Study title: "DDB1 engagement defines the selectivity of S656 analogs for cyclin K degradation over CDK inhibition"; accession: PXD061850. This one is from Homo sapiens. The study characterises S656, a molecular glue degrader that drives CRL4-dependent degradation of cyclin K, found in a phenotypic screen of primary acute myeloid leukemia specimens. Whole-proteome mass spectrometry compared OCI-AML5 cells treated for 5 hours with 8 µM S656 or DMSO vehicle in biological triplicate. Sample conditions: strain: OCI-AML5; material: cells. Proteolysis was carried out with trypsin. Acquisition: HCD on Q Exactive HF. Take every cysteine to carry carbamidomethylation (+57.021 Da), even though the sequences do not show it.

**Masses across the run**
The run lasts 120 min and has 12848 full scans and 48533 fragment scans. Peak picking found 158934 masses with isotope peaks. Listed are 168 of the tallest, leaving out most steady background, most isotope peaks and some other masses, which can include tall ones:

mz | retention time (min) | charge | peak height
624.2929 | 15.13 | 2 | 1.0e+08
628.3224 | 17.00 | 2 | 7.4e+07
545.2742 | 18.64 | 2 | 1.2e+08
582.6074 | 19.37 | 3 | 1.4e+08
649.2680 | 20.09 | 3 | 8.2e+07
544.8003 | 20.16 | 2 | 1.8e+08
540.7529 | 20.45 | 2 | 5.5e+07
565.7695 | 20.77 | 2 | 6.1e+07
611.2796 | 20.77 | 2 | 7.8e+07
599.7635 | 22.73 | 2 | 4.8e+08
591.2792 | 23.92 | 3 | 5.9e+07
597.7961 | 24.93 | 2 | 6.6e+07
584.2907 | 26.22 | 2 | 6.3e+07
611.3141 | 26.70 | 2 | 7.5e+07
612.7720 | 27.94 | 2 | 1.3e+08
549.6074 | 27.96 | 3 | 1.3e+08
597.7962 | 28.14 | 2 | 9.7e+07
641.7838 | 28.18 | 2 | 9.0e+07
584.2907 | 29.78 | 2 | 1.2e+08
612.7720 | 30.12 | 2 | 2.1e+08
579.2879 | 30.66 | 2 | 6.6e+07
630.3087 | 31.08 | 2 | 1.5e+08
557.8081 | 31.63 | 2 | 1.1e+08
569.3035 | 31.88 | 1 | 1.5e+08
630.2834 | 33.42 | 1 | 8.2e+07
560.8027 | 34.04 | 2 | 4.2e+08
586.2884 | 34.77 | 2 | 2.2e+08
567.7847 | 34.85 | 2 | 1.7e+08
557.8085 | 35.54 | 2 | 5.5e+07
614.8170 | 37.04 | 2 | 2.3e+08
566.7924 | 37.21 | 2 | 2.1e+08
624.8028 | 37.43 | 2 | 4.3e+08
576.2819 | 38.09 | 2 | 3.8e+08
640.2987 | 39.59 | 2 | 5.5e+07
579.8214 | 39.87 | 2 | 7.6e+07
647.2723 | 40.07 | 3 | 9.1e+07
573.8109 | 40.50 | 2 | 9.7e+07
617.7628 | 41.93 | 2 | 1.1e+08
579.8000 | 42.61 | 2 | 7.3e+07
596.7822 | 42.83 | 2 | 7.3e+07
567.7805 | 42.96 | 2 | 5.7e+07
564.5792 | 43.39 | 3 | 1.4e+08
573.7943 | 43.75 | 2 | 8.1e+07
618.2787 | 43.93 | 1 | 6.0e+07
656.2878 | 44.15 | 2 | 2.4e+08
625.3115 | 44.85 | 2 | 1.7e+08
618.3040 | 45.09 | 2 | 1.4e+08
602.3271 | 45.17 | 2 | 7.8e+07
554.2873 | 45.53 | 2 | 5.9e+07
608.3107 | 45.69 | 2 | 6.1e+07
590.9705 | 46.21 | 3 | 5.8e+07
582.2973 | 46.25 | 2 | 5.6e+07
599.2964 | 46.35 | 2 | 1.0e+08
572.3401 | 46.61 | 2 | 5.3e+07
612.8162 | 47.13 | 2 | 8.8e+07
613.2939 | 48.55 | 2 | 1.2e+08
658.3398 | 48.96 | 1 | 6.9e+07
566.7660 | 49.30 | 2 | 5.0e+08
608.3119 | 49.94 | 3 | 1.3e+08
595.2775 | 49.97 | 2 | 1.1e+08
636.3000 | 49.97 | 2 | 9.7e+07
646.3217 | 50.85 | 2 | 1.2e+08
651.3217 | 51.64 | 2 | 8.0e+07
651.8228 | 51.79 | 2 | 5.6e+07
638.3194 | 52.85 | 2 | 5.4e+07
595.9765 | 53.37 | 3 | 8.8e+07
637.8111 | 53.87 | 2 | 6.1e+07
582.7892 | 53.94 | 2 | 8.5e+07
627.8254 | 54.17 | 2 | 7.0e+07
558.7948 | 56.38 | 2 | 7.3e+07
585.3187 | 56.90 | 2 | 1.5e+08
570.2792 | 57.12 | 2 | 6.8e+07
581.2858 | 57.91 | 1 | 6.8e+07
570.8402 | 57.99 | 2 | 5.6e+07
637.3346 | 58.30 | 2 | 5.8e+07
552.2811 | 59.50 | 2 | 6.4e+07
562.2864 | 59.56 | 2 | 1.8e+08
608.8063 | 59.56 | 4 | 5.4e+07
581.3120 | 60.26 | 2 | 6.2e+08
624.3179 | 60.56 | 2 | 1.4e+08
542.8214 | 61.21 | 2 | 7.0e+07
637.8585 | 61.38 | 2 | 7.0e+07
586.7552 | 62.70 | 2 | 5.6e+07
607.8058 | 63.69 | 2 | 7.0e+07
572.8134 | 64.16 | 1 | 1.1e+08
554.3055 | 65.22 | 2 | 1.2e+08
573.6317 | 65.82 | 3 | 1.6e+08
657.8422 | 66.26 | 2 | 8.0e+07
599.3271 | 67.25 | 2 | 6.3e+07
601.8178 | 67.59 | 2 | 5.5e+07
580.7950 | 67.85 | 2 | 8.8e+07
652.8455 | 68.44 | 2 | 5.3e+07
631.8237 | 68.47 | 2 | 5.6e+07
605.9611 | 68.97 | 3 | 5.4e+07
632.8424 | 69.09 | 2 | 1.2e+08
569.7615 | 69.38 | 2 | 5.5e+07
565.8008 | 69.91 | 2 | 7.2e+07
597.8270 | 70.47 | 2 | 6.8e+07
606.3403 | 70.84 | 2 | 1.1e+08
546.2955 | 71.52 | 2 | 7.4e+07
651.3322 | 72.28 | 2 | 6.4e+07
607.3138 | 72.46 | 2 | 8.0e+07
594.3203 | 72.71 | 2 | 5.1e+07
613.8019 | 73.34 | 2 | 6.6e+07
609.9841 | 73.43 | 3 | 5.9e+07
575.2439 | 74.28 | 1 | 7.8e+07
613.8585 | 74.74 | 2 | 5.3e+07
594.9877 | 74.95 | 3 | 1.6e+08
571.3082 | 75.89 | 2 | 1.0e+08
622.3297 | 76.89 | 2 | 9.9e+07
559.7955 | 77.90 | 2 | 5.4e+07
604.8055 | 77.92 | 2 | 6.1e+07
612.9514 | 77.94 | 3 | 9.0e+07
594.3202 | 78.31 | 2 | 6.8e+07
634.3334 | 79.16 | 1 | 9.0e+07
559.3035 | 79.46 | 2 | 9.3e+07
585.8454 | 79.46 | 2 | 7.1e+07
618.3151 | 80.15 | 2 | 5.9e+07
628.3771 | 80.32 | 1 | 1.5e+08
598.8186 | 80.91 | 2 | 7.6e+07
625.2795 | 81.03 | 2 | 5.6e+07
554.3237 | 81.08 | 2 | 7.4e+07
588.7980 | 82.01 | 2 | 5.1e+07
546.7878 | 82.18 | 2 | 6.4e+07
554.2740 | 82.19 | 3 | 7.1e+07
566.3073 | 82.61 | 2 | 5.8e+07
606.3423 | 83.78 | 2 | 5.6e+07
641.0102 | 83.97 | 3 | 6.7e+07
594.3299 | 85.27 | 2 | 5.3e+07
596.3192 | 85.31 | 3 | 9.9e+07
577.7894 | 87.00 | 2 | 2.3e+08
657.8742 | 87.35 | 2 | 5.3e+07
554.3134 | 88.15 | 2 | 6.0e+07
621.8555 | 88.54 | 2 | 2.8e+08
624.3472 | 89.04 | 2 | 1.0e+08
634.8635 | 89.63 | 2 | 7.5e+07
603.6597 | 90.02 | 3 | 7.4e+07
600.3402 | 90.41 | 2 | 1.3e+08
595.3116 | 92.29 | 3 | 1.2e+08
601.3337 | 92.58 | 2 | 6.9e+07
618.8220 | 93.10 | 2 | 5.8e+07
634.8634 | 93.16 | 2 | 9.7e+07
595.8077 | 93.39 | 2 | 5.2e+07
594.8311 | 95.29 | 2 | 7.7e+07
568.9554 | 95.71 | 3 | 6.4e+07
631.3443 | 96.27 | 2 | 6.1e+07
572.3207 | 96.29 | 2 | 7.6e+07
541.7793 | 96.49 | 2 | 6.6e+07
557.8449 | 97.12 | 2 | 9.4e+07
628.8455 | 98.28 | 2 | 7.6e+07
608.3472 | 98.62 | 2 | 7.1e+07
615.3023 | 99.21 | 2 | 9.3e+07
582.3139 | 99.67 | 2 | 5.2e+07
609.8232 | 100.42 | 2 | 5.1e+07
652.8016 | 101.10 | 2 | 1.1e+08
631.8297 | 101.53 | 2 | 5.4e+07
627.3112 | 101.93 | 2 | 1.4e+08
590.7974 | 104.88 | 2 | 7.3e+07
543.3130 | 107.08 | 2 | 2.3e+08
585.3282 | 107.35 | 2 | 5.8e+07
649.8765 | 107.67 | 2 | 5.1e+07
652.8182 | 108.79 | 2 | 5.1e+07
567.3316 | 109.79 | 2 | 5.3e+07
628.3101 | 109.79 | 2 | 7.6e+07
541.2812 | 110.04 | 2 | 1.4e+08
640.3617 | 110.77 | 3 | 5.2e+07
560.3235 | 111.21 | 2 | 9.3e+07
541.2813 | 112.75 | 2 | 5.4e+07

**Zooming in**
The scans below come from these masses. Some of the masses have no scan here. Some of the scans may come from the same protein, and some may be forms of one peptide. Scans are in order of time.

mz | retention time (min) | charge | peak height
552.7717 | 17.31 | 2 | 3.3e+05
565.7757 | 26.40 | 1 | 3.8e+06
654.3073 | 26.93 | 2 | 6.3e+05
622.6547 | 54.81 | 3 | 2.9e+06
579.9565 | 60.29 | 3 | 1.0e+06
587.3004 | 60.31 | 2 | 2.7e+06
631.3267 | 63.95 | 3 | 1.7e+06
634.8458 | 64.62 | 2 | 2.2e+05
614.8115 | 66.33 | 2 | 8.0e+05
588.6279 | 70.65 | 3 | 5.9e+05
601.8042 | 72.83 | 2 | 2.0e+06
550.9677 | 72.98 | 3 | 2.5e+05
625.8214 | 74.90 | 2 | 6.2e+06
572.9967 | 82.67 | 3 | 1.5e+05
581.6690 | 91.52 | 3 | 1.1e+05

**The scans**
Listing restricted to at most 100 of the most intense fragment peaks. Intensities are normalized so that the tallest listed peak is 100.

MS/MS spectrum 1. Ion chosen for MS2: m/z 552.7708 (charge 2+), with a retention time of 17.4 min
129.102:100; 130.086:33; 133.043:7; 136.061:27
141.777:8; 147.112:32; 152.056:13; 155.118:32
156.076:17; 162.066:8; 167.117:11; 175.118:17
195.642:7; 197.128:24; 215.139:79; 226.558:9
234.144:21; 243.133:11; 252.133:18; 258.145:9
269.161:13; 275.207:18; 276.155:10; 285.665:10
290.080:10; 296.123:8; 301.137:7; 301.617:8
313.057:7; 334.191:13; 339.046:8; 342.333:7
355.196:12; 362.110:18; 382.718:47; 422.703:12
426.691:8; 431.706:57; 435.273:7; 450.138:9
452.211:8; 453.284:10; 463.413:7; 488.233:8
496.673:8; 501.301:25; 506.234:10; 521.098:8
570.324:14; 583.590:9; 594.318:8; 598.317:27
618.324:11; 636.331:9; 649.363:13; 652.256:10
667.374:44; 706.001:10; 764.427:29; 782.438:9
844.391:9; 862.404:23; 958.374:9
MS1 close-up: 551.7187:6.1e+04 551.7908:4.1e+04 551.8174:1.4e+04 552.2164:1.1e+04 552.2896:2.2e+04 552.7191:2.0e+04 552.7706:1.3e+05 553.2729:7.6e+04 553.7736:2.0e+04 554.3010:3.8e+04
Peak identities: 147.112: y1 +K, 234.144: y2 +S, 652.256: y5 +CEE, 155.118: b1 +(+26)-K, 269.161: b2 +N, 453.284: b4 +LA, 129.102: y1-18, 130.086: y1-17, 252.133: b2-17, 435.273: b4-18, 133.043: immonium C(cam)
Best hit: (+26)-KNLACEESK 0.75 or something else 0.25

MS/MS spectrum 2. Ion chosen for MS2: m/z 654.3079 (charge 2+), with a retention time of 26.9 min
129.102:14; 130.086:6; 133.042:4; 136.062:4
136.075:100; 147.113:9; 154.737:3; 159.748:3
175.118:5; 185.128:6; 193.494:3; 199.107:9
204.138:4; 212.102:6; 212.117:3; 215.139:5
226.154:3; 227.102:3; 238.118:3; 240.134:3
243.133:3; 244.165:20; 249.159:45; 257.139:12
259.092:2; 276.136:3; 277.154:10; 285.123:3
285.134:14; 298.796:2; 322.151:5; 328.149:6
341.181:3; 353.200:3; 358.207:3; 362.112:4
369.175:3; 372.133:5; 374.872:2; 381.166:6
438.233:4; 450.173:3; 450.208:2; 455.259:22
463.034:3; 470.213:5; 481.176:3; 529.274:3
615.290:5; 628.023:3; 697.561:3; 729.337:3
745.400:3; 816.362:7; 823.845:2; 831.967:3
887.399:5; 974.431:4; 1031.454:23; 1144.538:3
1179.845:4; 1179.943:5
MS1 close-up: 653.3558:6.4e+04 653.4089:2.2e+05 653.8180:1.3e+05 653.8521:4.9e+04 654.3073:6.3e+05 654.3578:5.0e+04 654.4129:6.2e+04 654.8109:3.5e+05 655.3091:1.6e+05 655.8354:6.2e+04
Peak identities: 147.113: y1 +K, 244.165: y2 +P, 358.207: y3 +N, 455.259: y4 +P, 615.290: y5 +C, 729.337: y6 +N, 816.362: y7 +S, 887.399: y8 +A, 974.431: y9 +S, 1031.454: y10 +G, 1144.538: y11 +L, 277.154: b2 +YL, 129.102: y1-18, 130.086: y1-17, 226.154: y2-18, 341.181: y3-17, 438.233: y4-17, 249.159: a2, 212.102: int. PN, 362.112: int. SNC, 372.133: int. NCP, 133.042: immonium C(cam), 136.075: immonium Y
Best hit: YLGSASNCPNPK 0.99

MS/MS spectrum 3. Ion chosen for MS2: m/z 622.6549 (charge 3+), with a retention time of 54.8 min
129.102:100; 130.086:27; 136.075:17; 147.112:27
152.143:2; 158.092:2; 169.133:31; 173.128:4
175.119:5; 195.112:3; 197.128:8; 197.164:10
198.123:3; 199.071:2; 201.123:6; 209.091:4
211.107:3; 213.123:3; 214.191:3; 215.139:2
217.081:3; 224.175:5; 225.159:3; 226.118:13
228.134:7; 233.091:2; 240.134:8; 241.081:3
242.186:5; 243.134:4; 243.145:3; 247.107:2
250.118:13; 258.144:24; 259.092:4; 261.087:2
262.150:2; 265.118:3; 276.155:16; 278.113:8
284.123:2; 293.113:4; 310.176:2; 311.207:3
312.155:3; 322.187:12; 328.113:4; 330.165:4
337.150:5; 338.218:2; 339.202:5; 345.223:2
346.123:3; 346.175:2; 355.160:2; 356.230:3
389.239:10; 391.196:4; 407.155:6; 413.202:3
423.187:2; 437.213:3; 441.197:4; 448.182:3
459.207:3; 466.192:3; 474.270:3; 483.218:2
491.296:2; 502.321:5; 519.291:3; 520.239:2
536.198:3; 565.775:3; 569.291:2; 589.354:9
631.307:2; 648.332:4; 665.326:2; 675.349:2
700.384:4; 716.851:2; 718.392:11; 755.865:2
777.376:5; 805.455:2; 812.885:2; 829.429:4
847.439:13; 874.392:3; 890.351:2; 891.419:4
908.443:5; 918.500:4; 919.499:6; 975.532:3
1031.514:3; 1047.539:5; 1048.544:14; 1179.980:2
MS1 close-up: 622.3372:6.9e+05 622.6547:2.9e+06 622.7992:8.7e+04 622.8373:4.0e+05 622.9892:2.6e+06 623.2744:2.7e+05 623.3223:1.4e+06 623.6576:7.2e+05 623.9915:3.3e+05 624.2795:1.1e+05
Peak identities: 147.112: y1 +K, 276.155: y2 +E, 389.239: y3 +L, 502.321: y4 +L, 589.354: y5 +S, 718.392: y6 +E, 847.439: y7 +E, 975.532: y8 +K, 755.865: y12^2, 812.885: y13^2 +N, 242.186: b2 +KL, 356.230: b3 +N, 519.291: b4 +Y, 648.332: b5 +E, 777.376: b6 +E, 891.419: b7 +N, 129.102: y1-18, 130.086: y1-17, 258.144: y2-18, 700.384: y6-18, 829.429: y7-18, 665.326: y11-18^2, 224.175: b2-18, 225.159: b2-17, 338.218: b3-18, 339.202: b3-17, 631.307: b5-17, 874.392: b7-17, 565.775: b9-18^2, 214.191: a2, 491.296: a4, 312.155: int. ESL-18, 328.113: int. EES-18, 330.165: int. ESL, 346.123: int. EES, 391.196: int. LNY, 407.155: int. NYE, 459.207: int. EESL, 520.239: int. LNYE, 536.198: int. NYEE, 136.075: immonium Y
Best hit: KLNYEENKEESLLEK 0.99

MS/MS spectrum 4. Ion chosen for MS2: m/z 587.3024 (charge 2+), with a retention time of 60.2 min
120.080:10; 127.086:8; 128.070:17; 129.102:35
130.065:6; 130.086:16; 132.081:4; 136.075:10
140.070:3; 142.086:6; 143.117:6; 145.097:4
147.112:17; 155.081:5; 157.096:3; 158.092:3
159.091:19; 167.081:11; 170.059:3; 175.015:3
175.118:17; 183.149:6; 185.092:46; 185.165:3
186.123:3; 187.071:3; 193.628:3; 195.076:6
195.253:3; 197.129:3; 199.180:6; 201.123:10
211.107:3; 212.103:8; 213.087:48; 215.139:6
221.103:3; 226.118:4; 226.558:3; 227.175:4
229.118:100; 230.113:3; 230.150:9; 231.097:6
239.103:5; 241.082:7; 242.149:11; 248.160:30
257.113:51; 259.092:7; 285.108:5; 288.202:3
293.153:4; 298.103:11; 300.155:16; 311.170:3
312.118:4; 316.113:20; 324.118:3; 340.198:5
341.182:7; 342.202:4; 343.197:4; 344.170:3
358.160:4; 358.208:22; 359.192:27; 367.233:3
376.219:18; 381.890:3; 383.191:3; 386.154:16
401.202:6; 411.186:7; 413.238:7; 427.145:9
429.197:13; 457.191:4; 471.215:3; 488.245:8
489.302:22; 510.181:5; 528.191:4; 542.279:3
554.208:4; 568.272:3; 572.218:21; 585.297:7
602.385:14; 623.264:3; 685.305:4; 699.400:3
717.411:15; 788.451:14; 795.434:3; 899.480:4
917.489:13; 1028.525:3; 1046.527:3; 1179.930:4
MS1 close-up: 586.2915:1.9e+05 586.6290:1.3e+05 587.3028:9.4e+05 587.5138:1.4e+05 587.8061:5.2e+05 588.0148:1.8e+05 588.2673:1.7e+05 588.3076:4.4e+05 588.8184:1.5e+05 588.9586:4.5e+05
Peak identities: 147.112: y1 +K, 248.160: y2 +T, 376.219: y3 +Q, 489.302: y4 +L, 602.385: y5 +L, 717.411: y6 +D, 788.451: y7 +A, 917.489: y8 +E, 1046.527: y9 +E, 128.070: b1 +(+26)-T, 257.113: b2 +E, 386.154: b3 +E, 457.191: b4 +A, 572.218: b5 +D, 685.305: b6 +L, 129.102: y1-18, 130.086: y1-17, 230.150: y2-18, 358.208: y3-18, 359.192: y3-17, 699.400: y6-18, 899.480: y8-18, 1028.525: y9-18, 239.103: b2-18, 554.208: b5-18, 229.118: a2, 358.160: a3, 429.197: a4, 187.071: int. AD, 199.180: int. LL-28, 212.103: int. QT-18, 227.175: int. LL, 230.113: int. QT, 231.097: int. EE-28, 241.082: int. EE-18, 242.149: int. LQ, 259.092: int. EE, 298.103: int. EAD-18, 300.155: int. ADL, 316.113: int. EAD, 342.202: int. DLL, 343.197: int. LQT, 413.238: int. ADLL
Best hit: (+26)-TEEADLLQTK 0.90

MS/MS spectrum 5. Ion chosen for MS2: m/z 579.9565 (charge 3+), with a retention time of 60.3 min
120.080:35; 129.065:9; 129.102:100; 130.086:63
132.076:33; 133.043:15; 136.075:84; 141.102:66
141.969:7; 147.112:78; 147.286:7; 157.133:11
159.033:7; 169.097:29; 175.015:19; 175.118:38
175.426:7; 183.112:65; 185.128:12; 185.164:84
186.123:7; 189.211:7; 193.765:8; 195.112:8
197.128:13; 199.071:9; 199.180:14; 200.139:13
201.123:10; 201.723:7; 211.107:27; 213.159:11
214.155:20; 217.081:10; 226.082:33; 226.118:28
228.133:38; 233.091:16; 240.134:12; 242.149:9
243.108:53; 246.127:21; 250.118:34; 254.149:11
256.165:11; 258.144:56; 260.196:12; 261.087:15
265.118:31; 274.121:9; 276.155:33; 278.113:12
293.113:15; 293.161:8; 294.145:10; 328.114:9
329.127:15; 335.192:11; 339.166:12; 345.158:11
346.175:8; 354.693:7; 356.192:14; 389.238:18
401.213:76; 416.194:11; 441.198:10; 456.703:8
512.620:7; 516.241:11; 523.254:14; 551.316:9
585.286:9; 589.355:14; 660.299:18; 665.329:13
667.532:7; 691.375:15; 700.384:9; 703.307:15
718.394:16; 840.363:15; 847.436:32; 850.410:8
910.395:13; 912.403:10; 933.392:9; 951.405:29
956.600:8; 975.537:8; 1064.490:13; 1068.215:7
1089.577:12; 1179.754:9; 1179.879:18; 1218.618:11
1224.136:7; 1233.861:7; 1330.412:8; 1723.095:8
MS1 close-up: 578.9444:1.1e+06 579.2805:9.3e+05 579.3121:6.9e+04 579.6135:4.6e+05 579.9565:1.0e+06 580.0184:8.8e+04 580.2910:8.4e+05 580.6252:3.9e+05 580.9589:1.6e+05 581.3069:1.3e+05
Relative to scan 3, this peptide measures about 128.10 Da lighter. Recurring here: that scan's y1, y2, y3, y5, y6, y7 and y8. Moved by the same mass: scan 3's b3 to 228.133 (b2 here).
Peak identities: 147.112: y1 +K, 276.155: y2 +E, 389.238: y3 +L, 589.355: y5 +SL, 718.394: y6 +E, 847.436: y7 +E, 975.537: y8 +K, 1089.577: y9 +N, 1218.618: y10 +E, 228.133: b2 +LN, 129.102: y1-18, 130.086: y1-17, 258.144: y2-18, 700.384: y6-18, 665.329: y11-18^2, 211.107: b2-17, 200.139: a2, 136.075: immonium Y
Best hit: LNYEENKEESLLEK 0.99

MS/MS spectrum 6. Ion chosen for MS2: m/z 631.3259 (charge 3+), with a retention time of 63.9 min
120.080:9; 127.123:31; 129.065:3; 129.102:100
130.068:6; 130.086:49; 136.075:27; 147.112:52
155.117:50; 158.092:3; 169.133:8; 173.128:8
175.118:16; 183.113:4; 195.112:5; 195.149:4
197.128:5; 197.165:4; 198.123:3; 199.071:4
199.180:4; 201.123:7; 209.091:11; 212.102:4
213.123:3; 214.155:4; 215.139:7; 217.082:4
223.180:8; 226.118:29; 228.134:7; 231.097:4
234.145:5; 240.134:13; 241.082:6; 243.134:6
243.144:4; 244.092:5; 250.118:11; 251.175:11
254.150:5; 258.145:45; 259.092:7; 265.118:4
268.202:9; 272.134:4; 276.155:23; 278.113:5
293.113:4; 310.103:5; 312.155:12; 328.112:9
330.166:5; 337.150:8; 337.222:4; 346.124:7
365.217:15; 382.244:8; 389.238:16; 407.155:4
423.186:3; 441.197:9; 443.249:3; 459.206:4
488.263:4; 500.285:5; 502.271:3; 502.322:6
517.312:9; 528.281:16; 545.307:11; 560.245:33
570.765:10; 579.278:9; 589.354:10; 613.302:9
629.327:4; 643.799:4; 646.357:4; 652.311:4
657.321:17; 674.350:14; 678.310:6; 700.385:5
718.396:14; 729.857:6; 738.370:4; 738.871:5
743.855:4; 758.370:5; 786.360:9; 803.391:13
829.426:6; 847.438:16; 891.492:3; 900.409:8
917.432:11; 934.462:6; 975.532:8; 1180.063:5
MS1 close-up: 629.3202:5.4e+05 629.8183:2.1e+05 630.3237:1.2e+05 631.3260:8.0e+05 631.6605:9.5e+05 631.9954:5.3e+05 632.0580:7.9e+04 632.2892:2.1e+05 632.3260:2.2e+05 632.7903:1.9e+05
Against scan 3, this peptide measures about 26.01 Da heavier. Shared peaks include that scan's y1, y2, y3, y4, y5, y6, y7 and y8. Moved by the same mass: that scan's b2 to 268.202, b3 to 382.244, b4 to 545.307, b5 to 674.350, b6 to 803.391.
Peak identities: 147.112: y1 +K, 276.155: y2 +E, 389.238: y3 +L, 502.322: y4 +L, 589.354: y5 +S, 718.396: y6 +E, 847.438: y7 +E, 975.532: y8 +K, 155.117: b1 +(+26)-K, 268.202: b2 +L, 382.244: b3 +N, 545.307: b4 +Y, 674.350: b5 +E, 803.391: b6 +E, 917.432: b7 +N, 652.311: b10^2 +KEE, 129.102: y1-18, 130.086: y1-17, 258.145: y2-18, 130.068: y2-17^2, 700.385: y6-18, 829.426: y7-18, 251.175: b2-17, 365.217: b3-17, 183.113: b3-17^2, 528.281: b4-17, 657.321: b5-17, 786.360: b6-17, 900.409: b7-17, 579.278: b9-17^2, 643.799: b10-17^2, 743.855: b12-17^2, 127.123: a1, 517.312: a4, 646.357: a5, 173.128: int. SL-28, 199.071: int. ES-18, 201.123: int. SL, 215.139: int. LE-28, 217.082: int. ES, 228.134: int. LN, 231.097: int. EE-28, 241.082: int. EE-18, 243.134: int. LE, 243.144: int. NK, 244.092: int. EN, 250.118: int. NY-28, 259.092: int. EE, 265.118: int. YE-28, 278.113: int. NY, 293.113: int. YE, 312.155: int. ESL-18, 328.112: int. EES-18, 330.166: int. ESL, 346.124: int. EES, 407.155: int. NYE, 443.249: int. ESLL, 459.206: int. EESL, 136.075: immonium Y
Best hit: (+26)-KLNYEENKEESLLEK 0.90

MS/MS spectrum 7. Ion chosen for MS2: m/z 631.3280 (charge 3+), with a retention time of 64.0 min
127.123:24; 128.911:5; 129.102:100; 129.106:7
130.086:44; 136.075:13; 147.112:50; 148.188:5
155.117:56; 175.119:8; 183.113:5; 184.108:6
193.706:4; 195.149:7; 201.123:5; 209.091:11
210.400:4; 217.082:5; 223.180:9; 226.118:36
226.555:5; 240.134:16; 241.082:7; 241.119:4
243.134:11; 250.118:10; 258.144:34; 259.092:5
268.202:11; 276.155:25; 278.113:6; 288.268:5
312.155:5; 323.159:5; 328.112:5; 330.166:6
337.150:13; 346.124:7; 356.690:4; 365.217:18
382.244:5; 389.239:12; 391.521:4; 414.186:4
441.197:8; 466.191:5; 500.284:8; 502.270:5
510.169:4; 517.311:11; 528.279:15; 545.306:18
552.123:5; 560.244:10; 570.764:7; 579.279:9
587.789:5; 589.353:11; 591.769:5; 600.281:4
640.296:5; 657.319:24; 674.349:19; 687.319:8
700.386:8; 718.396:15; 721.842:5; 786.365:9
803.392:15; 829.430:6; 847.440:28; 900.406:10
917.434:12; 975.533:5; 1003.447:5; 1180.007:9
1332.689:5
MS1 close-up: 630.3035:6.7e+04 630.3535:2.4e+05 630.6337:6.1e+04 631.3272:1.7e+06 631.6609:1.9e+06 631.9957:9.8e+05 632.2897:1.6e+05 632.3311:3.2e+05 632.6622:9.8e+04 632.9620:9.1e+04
The same precursor as scan 6 and at about the same time. The peaks in common include that scan's b7, y1, y2, y3, y5, y6, y7 and y8.
Peak identities: 147.112: y1 +K, 276.155: y2 +E, 389.239: y3 +L, 589.353: y5 +SL, 718.396: y6 +E, 847.440: y7 +E, 975.533: y8 +K, 155.117: b1 +(+26)-K, 268.202: b2 +L, 382.244: b3 +N, 545.306: b4 +Y, 674.349: b5 +E, 803.392: b6 +E, 917.434: b7 +N, 587.789: b9^2 +KE, 129.102: y1-18, 130.086: y1-17, 258.144: y2-18, 700.386: y6-18, 829.430: y7-18, 365.217: b3-17, 183.113: b3-17^2, 528.279: b4-17, 657.319: b5-17, 786.365: b6-17, 900.406: b7-17, 579.279: b9-17^2, 687.319: b11-17^2, 127.123: a1, 517.311: a4, 201.123: int. SL, 217.082: int. ES, 241.082: int. EE-18, 243.134: int. LE, 250.118: int. NY-28, 259.092: int. EE, 278.113: int. NY, 312.155: int. ESL-18, 328.112: int. EES-18, 330.166: int. ESL, 346.124: int. EES, 136.075: immonium Y
Best hit: (+26)-KLNYEENKEESLLEK 0.90

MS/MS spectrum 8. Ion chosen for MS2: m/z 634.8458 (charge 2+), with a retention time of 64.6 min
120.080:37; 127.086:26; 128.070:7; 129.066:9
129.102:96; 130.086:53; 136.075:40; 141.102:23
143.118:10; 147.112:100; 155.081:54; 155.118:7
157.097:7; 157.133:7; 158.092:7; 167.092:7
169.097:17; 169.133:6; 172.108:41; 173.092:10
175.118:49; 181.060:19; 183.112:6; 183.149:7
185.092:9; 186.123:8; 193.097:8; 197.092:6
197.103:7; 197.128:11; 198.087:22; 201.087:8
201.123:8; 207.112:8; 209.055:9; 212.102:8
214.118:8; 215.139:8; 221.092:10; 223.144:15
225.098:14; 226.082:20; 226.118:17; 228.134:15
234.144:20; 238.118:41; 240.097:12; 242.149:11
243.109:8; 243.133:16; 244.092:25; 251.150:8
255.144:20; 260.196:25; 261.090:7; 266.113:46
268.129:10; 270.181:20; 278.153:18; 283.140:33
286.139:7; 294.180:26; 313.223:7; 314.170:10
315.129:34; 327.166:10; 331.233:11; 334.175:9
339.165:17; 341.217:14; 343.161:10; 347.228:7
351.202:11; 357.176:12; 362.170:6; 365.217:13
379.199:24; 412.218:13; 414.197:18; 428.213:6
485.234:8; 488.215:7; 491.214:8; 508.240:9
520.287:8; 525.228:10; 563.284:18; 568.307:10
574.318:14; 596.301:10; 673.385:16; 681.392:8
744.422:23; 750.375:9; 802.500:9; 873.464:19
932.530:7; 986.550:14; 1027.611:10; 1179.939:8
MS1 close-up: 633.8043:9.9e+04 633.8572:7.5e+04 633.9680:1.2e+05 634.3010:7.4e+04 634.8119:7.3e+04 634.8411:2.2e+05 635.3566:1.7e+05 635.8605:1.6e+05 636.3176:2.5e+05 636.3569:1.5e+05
Peak identities: 147.112: y1 +K, 260.196: y2 +I, 331.233: y3 +A, 574.318: y5 +NE, 673.385: y6 +V, 744.422: y7 +A, 873.464: y8 +E, 986.550: y9 +L, 155.081: b1 +(+26)-Q, 283.140: b2 +Q, 596.301: b5 +LEA, 129.102: y1-18, 130.086: y1-17, 313.223: y3-18, 266.113: b2-17, 379.199: b3-17, 508.240: b4-17, 127.086: a1, 255.144: a2, 568.307: a5, 314.170: int. LEA, 315.129: int. NEA, 343.161: int. VNE, 414.197: int. EAVN, 428.213: int. NEAI
Best hit: (+26)-QQLEAVNEAIK 0.90

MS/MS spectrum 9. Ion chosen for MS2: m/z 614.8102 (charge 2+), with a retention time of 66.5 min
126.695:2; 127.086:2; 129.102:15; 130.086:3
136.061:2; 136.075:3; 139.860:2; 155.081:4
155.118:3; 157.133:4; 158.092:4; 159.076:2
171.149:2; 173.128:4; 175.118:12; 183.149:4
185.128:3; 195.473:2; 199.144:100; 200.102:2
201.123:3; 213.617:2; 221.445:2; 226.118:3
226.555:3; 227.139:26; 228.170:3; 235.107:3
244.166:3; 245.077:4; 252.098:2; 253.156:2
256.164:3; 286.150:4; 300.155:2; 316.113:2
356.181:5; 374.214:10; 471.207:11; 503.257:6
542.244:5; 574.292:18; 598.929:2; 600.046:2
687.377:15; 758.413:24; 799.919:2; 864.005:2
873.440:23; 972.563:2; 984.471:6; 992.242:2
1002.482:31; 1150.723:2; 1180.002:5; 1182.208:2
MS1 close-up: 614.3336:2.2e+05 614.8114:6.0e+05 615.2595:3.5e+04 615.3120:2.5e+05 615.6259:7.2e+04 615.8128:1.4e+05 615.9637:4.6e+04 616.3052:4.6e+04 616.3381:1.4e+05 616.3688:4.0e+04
Peak identities: 175.118: y1 +R, 374.214: y3 +AQ, 503.257: y4 +E, 574.292: y5 +A, 687.377: y6 +L, 758.413: y7 +A, 873.440: y8 +D, 1002.482: y9 +E, 227.139: b2 +(+26)-SL, 356.181: b3 +E, 471.207: b4 +D, 542.244: b5 +A, 158.092: y1-17, 286.150: y2-17, 984.471: y9-18, 199.144: a2, 157.133: int. AL-28, 185.128: int. AL, 200.102: int. AQ, 245.077: int. ED, 256.164: int. ALA, 300.155: int. DAL, 316.113: int. EDA
Best hit: (+26)-SLEDALAEAQR 0.80 or something else 0.20

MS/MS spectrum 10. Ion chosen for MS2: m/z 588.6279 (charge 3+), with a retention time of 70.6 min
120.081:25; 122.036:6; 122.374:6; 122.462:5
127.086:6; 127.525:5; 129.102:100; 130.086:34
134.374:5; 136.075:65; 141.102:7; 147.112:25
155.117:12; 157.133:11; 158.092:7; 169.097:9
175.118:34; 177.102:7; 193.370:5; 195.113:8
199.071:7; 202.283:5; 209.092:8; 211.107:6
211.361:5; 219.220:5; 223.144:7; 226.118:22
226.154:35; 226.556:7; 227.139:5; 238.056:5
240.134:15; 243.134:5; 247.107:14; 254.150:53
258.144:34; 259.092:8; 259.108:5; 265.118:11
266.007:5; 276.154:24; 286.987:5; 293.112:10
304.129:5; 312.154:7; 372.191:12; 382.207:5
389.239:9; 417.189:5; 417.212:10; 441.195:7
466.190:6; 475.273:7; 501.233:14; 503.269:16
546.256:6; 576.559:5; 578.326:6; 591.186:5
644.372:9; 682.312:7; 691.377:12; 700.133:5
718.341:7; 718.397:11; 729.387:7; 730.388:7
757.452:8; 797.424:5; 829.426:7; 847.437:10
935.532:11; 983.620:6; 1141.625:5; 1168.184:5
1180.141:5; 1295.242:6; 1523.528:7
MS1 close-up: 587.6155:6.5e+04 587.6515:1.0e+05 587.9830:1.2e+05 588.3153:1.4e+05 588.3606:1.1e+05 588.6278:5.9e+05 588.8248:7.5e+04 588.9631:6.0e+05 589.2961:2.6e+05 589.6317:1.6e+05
Relative to scan 5, the neutral mass is about 26.01 Da heavier. Recurring here: that scan's y1, y2, y3, y6 and y7. Moved by the same mass: scan 5's b2 to 254.150.
Peak identities: 147.112: y1 +K, 276.154: y2 +E, 389.239: y3 +L, 718.397: y6 +ESL, 847.437: y7 +E, 254.150: b2 +(+26)-LN, 417.212: b3 +Y, 546.256: b4 +E, 129.102: y1-18, 130.086: y1-17, 258.144: y2-18, 829.426: y7-18, 226.154: a2, 501.233: int. EENK, 136.075: immonium Y
Best hit: (+26)-LNYEENKEESLLEK 0.90

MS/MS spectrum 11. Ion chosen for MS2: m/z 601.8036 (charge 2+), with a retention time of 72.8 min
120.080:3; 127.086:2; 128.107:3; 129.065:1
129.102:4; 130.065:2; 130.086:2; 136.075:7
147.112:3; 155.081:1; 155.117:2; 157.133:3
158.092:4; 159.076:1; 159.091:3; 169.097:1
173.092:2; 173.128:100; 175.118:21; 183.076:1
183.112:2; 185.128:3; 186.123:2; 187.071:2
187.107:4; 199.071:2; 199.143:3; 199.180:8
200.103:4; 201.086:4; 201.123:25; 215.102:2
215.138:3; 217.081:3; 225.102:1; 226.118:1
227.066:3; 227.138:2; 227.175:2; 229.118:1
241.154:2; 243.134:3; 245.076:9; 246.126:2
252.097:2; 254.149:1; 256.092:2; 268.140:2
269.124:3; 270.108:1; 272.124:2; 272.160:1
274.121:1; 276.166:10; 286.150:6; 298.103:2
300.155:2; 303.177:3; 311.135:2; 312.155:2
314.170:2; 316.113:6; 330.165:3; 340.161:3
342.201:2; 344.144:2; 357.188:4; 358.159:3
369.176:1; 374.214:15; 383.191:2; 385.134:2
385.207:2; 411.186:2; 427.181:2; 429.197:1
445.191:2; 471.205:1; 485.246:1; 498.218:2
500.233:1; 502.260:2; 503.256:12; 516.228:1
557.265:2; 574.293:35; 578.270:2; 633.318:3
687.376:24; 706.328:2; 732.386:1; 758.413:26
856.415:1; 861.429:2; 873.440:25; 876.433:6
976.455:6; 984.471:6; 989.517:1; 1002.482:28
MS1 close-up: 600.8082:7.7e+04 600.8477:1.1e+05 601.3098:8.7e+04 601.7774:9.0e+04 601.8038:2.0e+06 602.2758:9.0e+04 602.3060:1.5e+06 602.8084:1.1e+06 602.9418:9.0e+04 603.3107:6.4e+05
Peak identities: 175.118: y1 +R, 303.177: y2 +Q, 374.214: y3 +A, 503.256: y4 +E, 574.293: y5 +A, 687.376: y6 +L, 758.413: y7 +A, 873.440: y8 +D, 1002.482: y9 +E, 201.123: b2 +SL, 330.165: b3 +E, 445.191: b4 +D, 516.228: b5 +A, 158.092: y1-17, 286.150: y2-17, 357.188: y3-17, 485.246: y4-18, 557.265: y5-17, 856.415: y8-17, 984.471: y9-18, 183.112: b2-18, 312.155: b3-18, 427.181: b4-18, 498.218: b5-18, 173.128: a2, 157.133: int. AL-28, 159.076: int. DA-28, 173.092: int. AE-28, 183.076: int. AE-18, 185.128: int. AL, 187.071: int. DA, 200.103: int. AQ, 201.086: int. AE, 215.138: int. LE-28, 217.081: int. ED-28, 227.066: int. ED-18, 243.134: int. LE, 245.076: int. ED, 272.124: int. AEA, 298.103: int. EDA-18, 300.155: int. DAL, 314.170: int. LAE, 316.113: int. EDA, 358.159: int. LED, 385.207: int. ALAE, 429.197: int. LEDA
Best hit: SLEDALAEAQR 0.99

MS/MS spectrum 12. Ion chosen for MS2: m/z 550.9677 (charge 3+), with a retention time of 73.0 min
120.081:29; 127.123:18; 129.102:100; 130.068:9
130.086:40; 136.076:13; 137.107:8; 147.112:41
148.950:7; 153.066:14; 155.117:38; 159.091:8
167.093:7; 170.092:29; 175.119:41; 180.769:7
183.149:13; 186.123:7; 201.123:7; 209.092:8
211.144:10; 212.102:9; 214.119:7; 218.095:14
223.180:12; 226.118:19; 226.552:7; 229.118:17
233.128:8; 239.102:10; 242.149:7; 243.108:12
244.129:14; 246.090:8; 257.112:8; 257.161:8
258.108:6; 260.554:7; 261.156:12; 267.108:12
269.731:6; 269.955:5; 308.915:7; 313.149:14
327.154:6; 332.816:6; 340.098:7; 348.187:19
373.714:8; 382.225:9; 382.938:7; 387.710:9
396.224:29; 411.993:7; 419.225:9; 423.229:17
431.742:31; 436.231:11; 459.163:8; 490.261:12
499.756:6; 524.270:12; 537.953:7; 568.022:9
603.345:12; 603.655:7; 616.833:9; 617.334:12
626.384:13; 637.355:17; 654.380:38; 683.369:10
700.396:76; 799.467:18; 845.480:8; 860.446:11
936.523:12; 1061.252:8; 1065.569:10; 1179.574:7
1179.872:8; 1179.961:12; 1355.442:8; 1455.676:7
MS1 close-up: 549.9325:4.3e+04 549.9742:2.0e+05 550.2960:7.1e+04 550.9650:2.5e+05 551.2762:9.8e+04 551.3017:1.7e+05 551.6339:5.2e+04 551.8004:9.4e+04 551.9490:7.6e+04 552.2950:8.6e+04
Peak identities: 147.112: y1 +K, 261.156: y2 +N, 348.187: y3 +S, 419.225: y4 +A, 860.446: y8, 155.117: b1 +(+26)-K, 654.380: b6, 396.224: b7^2 +H, 431.742: b8^2 +A, 616.833: b11^2 +LQE, 129.102: y1-18, 130.086: y1-17, 244.129: y2-17, 524.270: b5-17, 637.355: b6-17, 387.710: b7-17^2, 423.229: b8-17^2, 127.123: a1, 626.384: a6, 617.334: b11^2 13C
Best hit: (+26)-KITDGLHALQEASNK 0.90

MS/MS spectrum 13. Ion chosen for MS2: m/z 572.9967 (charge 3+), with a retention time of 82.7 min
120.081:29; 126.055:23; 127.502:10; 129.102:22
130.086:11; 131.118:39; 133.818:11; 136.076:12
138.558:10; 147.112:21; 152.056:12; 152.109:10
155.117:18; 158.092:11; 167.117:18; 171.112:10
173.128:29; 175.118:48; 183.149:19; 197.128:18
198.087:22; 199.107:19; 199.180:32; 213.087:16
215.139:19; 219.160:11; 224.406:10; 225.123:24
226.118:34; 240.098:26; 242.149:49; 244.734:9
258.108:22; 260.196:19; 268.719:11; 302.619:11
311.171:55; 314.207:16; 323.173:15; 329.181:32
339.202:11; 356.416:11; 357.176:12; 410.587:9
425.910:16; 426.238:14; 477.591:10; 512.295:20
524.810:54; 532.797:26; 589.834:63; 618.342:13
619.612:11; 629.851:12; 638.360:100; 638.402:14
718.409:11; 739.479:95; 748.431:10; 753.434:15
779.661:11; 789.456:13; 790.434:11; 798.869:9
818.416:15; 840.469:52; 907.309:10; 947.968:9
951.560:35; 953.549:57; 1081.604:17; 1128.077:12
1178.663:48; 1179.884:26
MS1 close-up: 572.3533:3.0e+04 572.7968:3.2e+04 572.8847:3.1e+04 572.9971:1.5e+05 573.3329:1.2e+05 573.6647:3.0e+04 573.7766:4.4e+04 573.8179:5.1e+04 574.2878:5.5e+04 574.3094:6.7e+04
Peak identities: 175.118: y1 +R, 512.295: y4 +HSL, 753.434: y6 +QL, 840.469: y7 +S, 953.549: y8 +L, 1081.604: y9 +Q, 1178.663: y10 +P, 589.834: y10^2, 638.360: y11^2 +P, 242.149: b2 +IQ, 329.181: b3 +S, 158.092: y1-17, 532.797: y9-17^2, 629.851: y11-17^2, 225.123: b2-17, 311.171: b3-18, 323.173: int. PPQ, 339.202: int. PQL
Best hit: IQSIPPQLSQLHSLR 0.99

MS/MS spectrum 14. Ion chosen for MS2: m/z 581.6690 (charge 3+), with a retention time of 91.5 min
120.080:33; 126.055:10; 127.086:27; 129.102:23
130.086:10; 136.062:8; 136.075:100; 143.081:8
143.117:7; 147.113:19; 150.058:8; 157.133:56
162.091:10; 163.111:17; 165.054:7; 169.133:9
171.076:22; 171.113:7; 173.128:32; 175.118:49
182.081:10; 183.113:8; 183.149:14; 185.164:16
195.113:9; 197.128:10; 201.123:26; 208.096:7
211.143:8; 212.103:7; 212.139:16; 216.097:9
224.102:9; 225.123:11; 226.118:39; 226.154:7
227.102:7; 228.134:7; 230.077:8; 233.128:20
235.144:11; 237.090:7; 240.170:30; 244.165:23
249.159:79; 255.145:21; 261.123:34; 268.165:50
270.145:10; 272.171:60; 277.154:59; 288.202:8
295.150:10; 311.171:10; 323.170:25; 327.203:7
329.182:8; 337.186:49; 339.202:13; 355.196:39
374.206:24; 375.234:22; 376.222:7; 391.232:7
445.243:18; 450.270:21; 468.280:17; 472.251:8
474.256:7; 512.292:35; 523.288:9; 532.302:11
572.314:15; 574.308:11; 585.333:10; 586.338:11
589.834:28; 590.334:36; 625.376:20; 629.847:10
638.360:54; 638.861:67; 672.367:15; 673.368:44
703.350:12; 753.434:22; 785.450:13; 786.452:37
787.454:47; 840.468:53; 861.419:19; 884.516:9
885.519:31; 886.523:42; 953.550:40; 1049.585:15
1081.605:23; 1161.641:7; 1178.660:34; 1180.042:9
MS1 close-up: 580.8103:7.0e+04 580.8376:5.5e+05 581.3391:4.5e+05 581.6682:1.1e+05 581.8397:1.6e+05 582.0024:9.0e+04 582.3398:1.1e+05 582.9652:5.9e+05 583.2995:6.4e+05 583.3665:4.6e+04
Compared with scan 13, this peptide measures about 26.02 Da heavier. The peaks in common include that scan's y4, y6, y7, y8, y9, y10, y10^2 and y11^2. Moved by the same mass: that scan's b2 to 268.165, b3 to 355.196.
Peak identities: 175.118: y1 +R, 288.202: y2 +L, 375.234: y3 +S, 512.292: y4 +H, 625.376: y5 +L, 753.434: y6 +Q, 840.468: y7 +S, 953.550: y8 +L, 1081.605: y9 +Q, 1178.660: y10 +P, 589.834: y10^2, 638.360: y11^2 +P, 268.165: b2 +(+26)-IQ, 355.196: b3 +S, 468.280: b4 +I, 532.302: y9-18^2, 1161.641: y10-17, 629.847: y11-17^2, 337.186: b3-18, 450.270: b4-18, 885.519: b8-18, 240.170: a2, 327.203: a3, 311.171: int. QSI-18, 323.170: int. PPQ, 329.182: int. QSI, 339.202: int. PQL, 523.288: int. PPQLS, 590.334: y10^2 13C, 638.861: y11^2 13C
Best hit: (+26)-IQSIPPQLSQLHSLR 0.90

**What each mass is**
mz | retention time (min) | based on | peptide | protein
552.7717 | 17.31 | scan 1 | (+26)-KNLACEESK (uncertain) | SMC2, if the peptide is right
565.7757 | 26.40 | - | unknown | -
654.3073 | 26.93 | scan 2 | YLGSASNCPNPK | LRRC58
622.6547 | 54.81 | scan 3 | KLNYEENKEESLLEK | SMC2
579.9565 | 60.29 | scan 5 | LNYEENKEESLLEK | SMC2
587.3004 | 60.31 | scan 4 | (+26)-TEEADLLQTK | SMC2
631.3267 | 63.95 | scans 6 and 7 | (+26)-KLNYEENKEESLLEK | SMC2
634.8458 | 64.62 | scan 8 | (+26)-QQLEAVNEAIK | SMC2
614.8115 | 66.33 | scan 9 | (+26)-SLEDALAEAQR (uncertain) | SMC2, if the peptide is right
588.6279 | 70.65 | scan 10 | (+26)-LNYEENKEESLLEK | SMC2
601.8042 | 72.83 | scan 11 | SLEDALAEAQR | SMC2
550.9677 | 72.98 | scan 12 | (+26)-KITDGLHALQEASNK | SMC2
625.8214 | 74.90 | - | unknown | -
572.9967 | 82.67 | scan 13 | IQSIPPQLSQLHSLR | LRRC58
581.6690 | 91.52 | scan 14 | (+26)-IQSIPPQLSQLHSLR | LRRC58

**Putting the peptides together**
- Scans 2, 13 and 14: 2 peptides of Leucine-rich repeat-containing protein 58 (LRRC58, Q96CX6). These scans cover residues 201-215 and 289-300 of its 371 residues.
- Scans 3, 4, 5, 6, 7, 8, 10, 11 and 12: 6 peptides of Structural maintenance of chromosomes protein 2 (SMC2, O95347). These scans cover residues 298-308, 354-368, 467-481, 723-732 and 838-848 of its 1197 residues. Scans 1 and 9 may belong here too.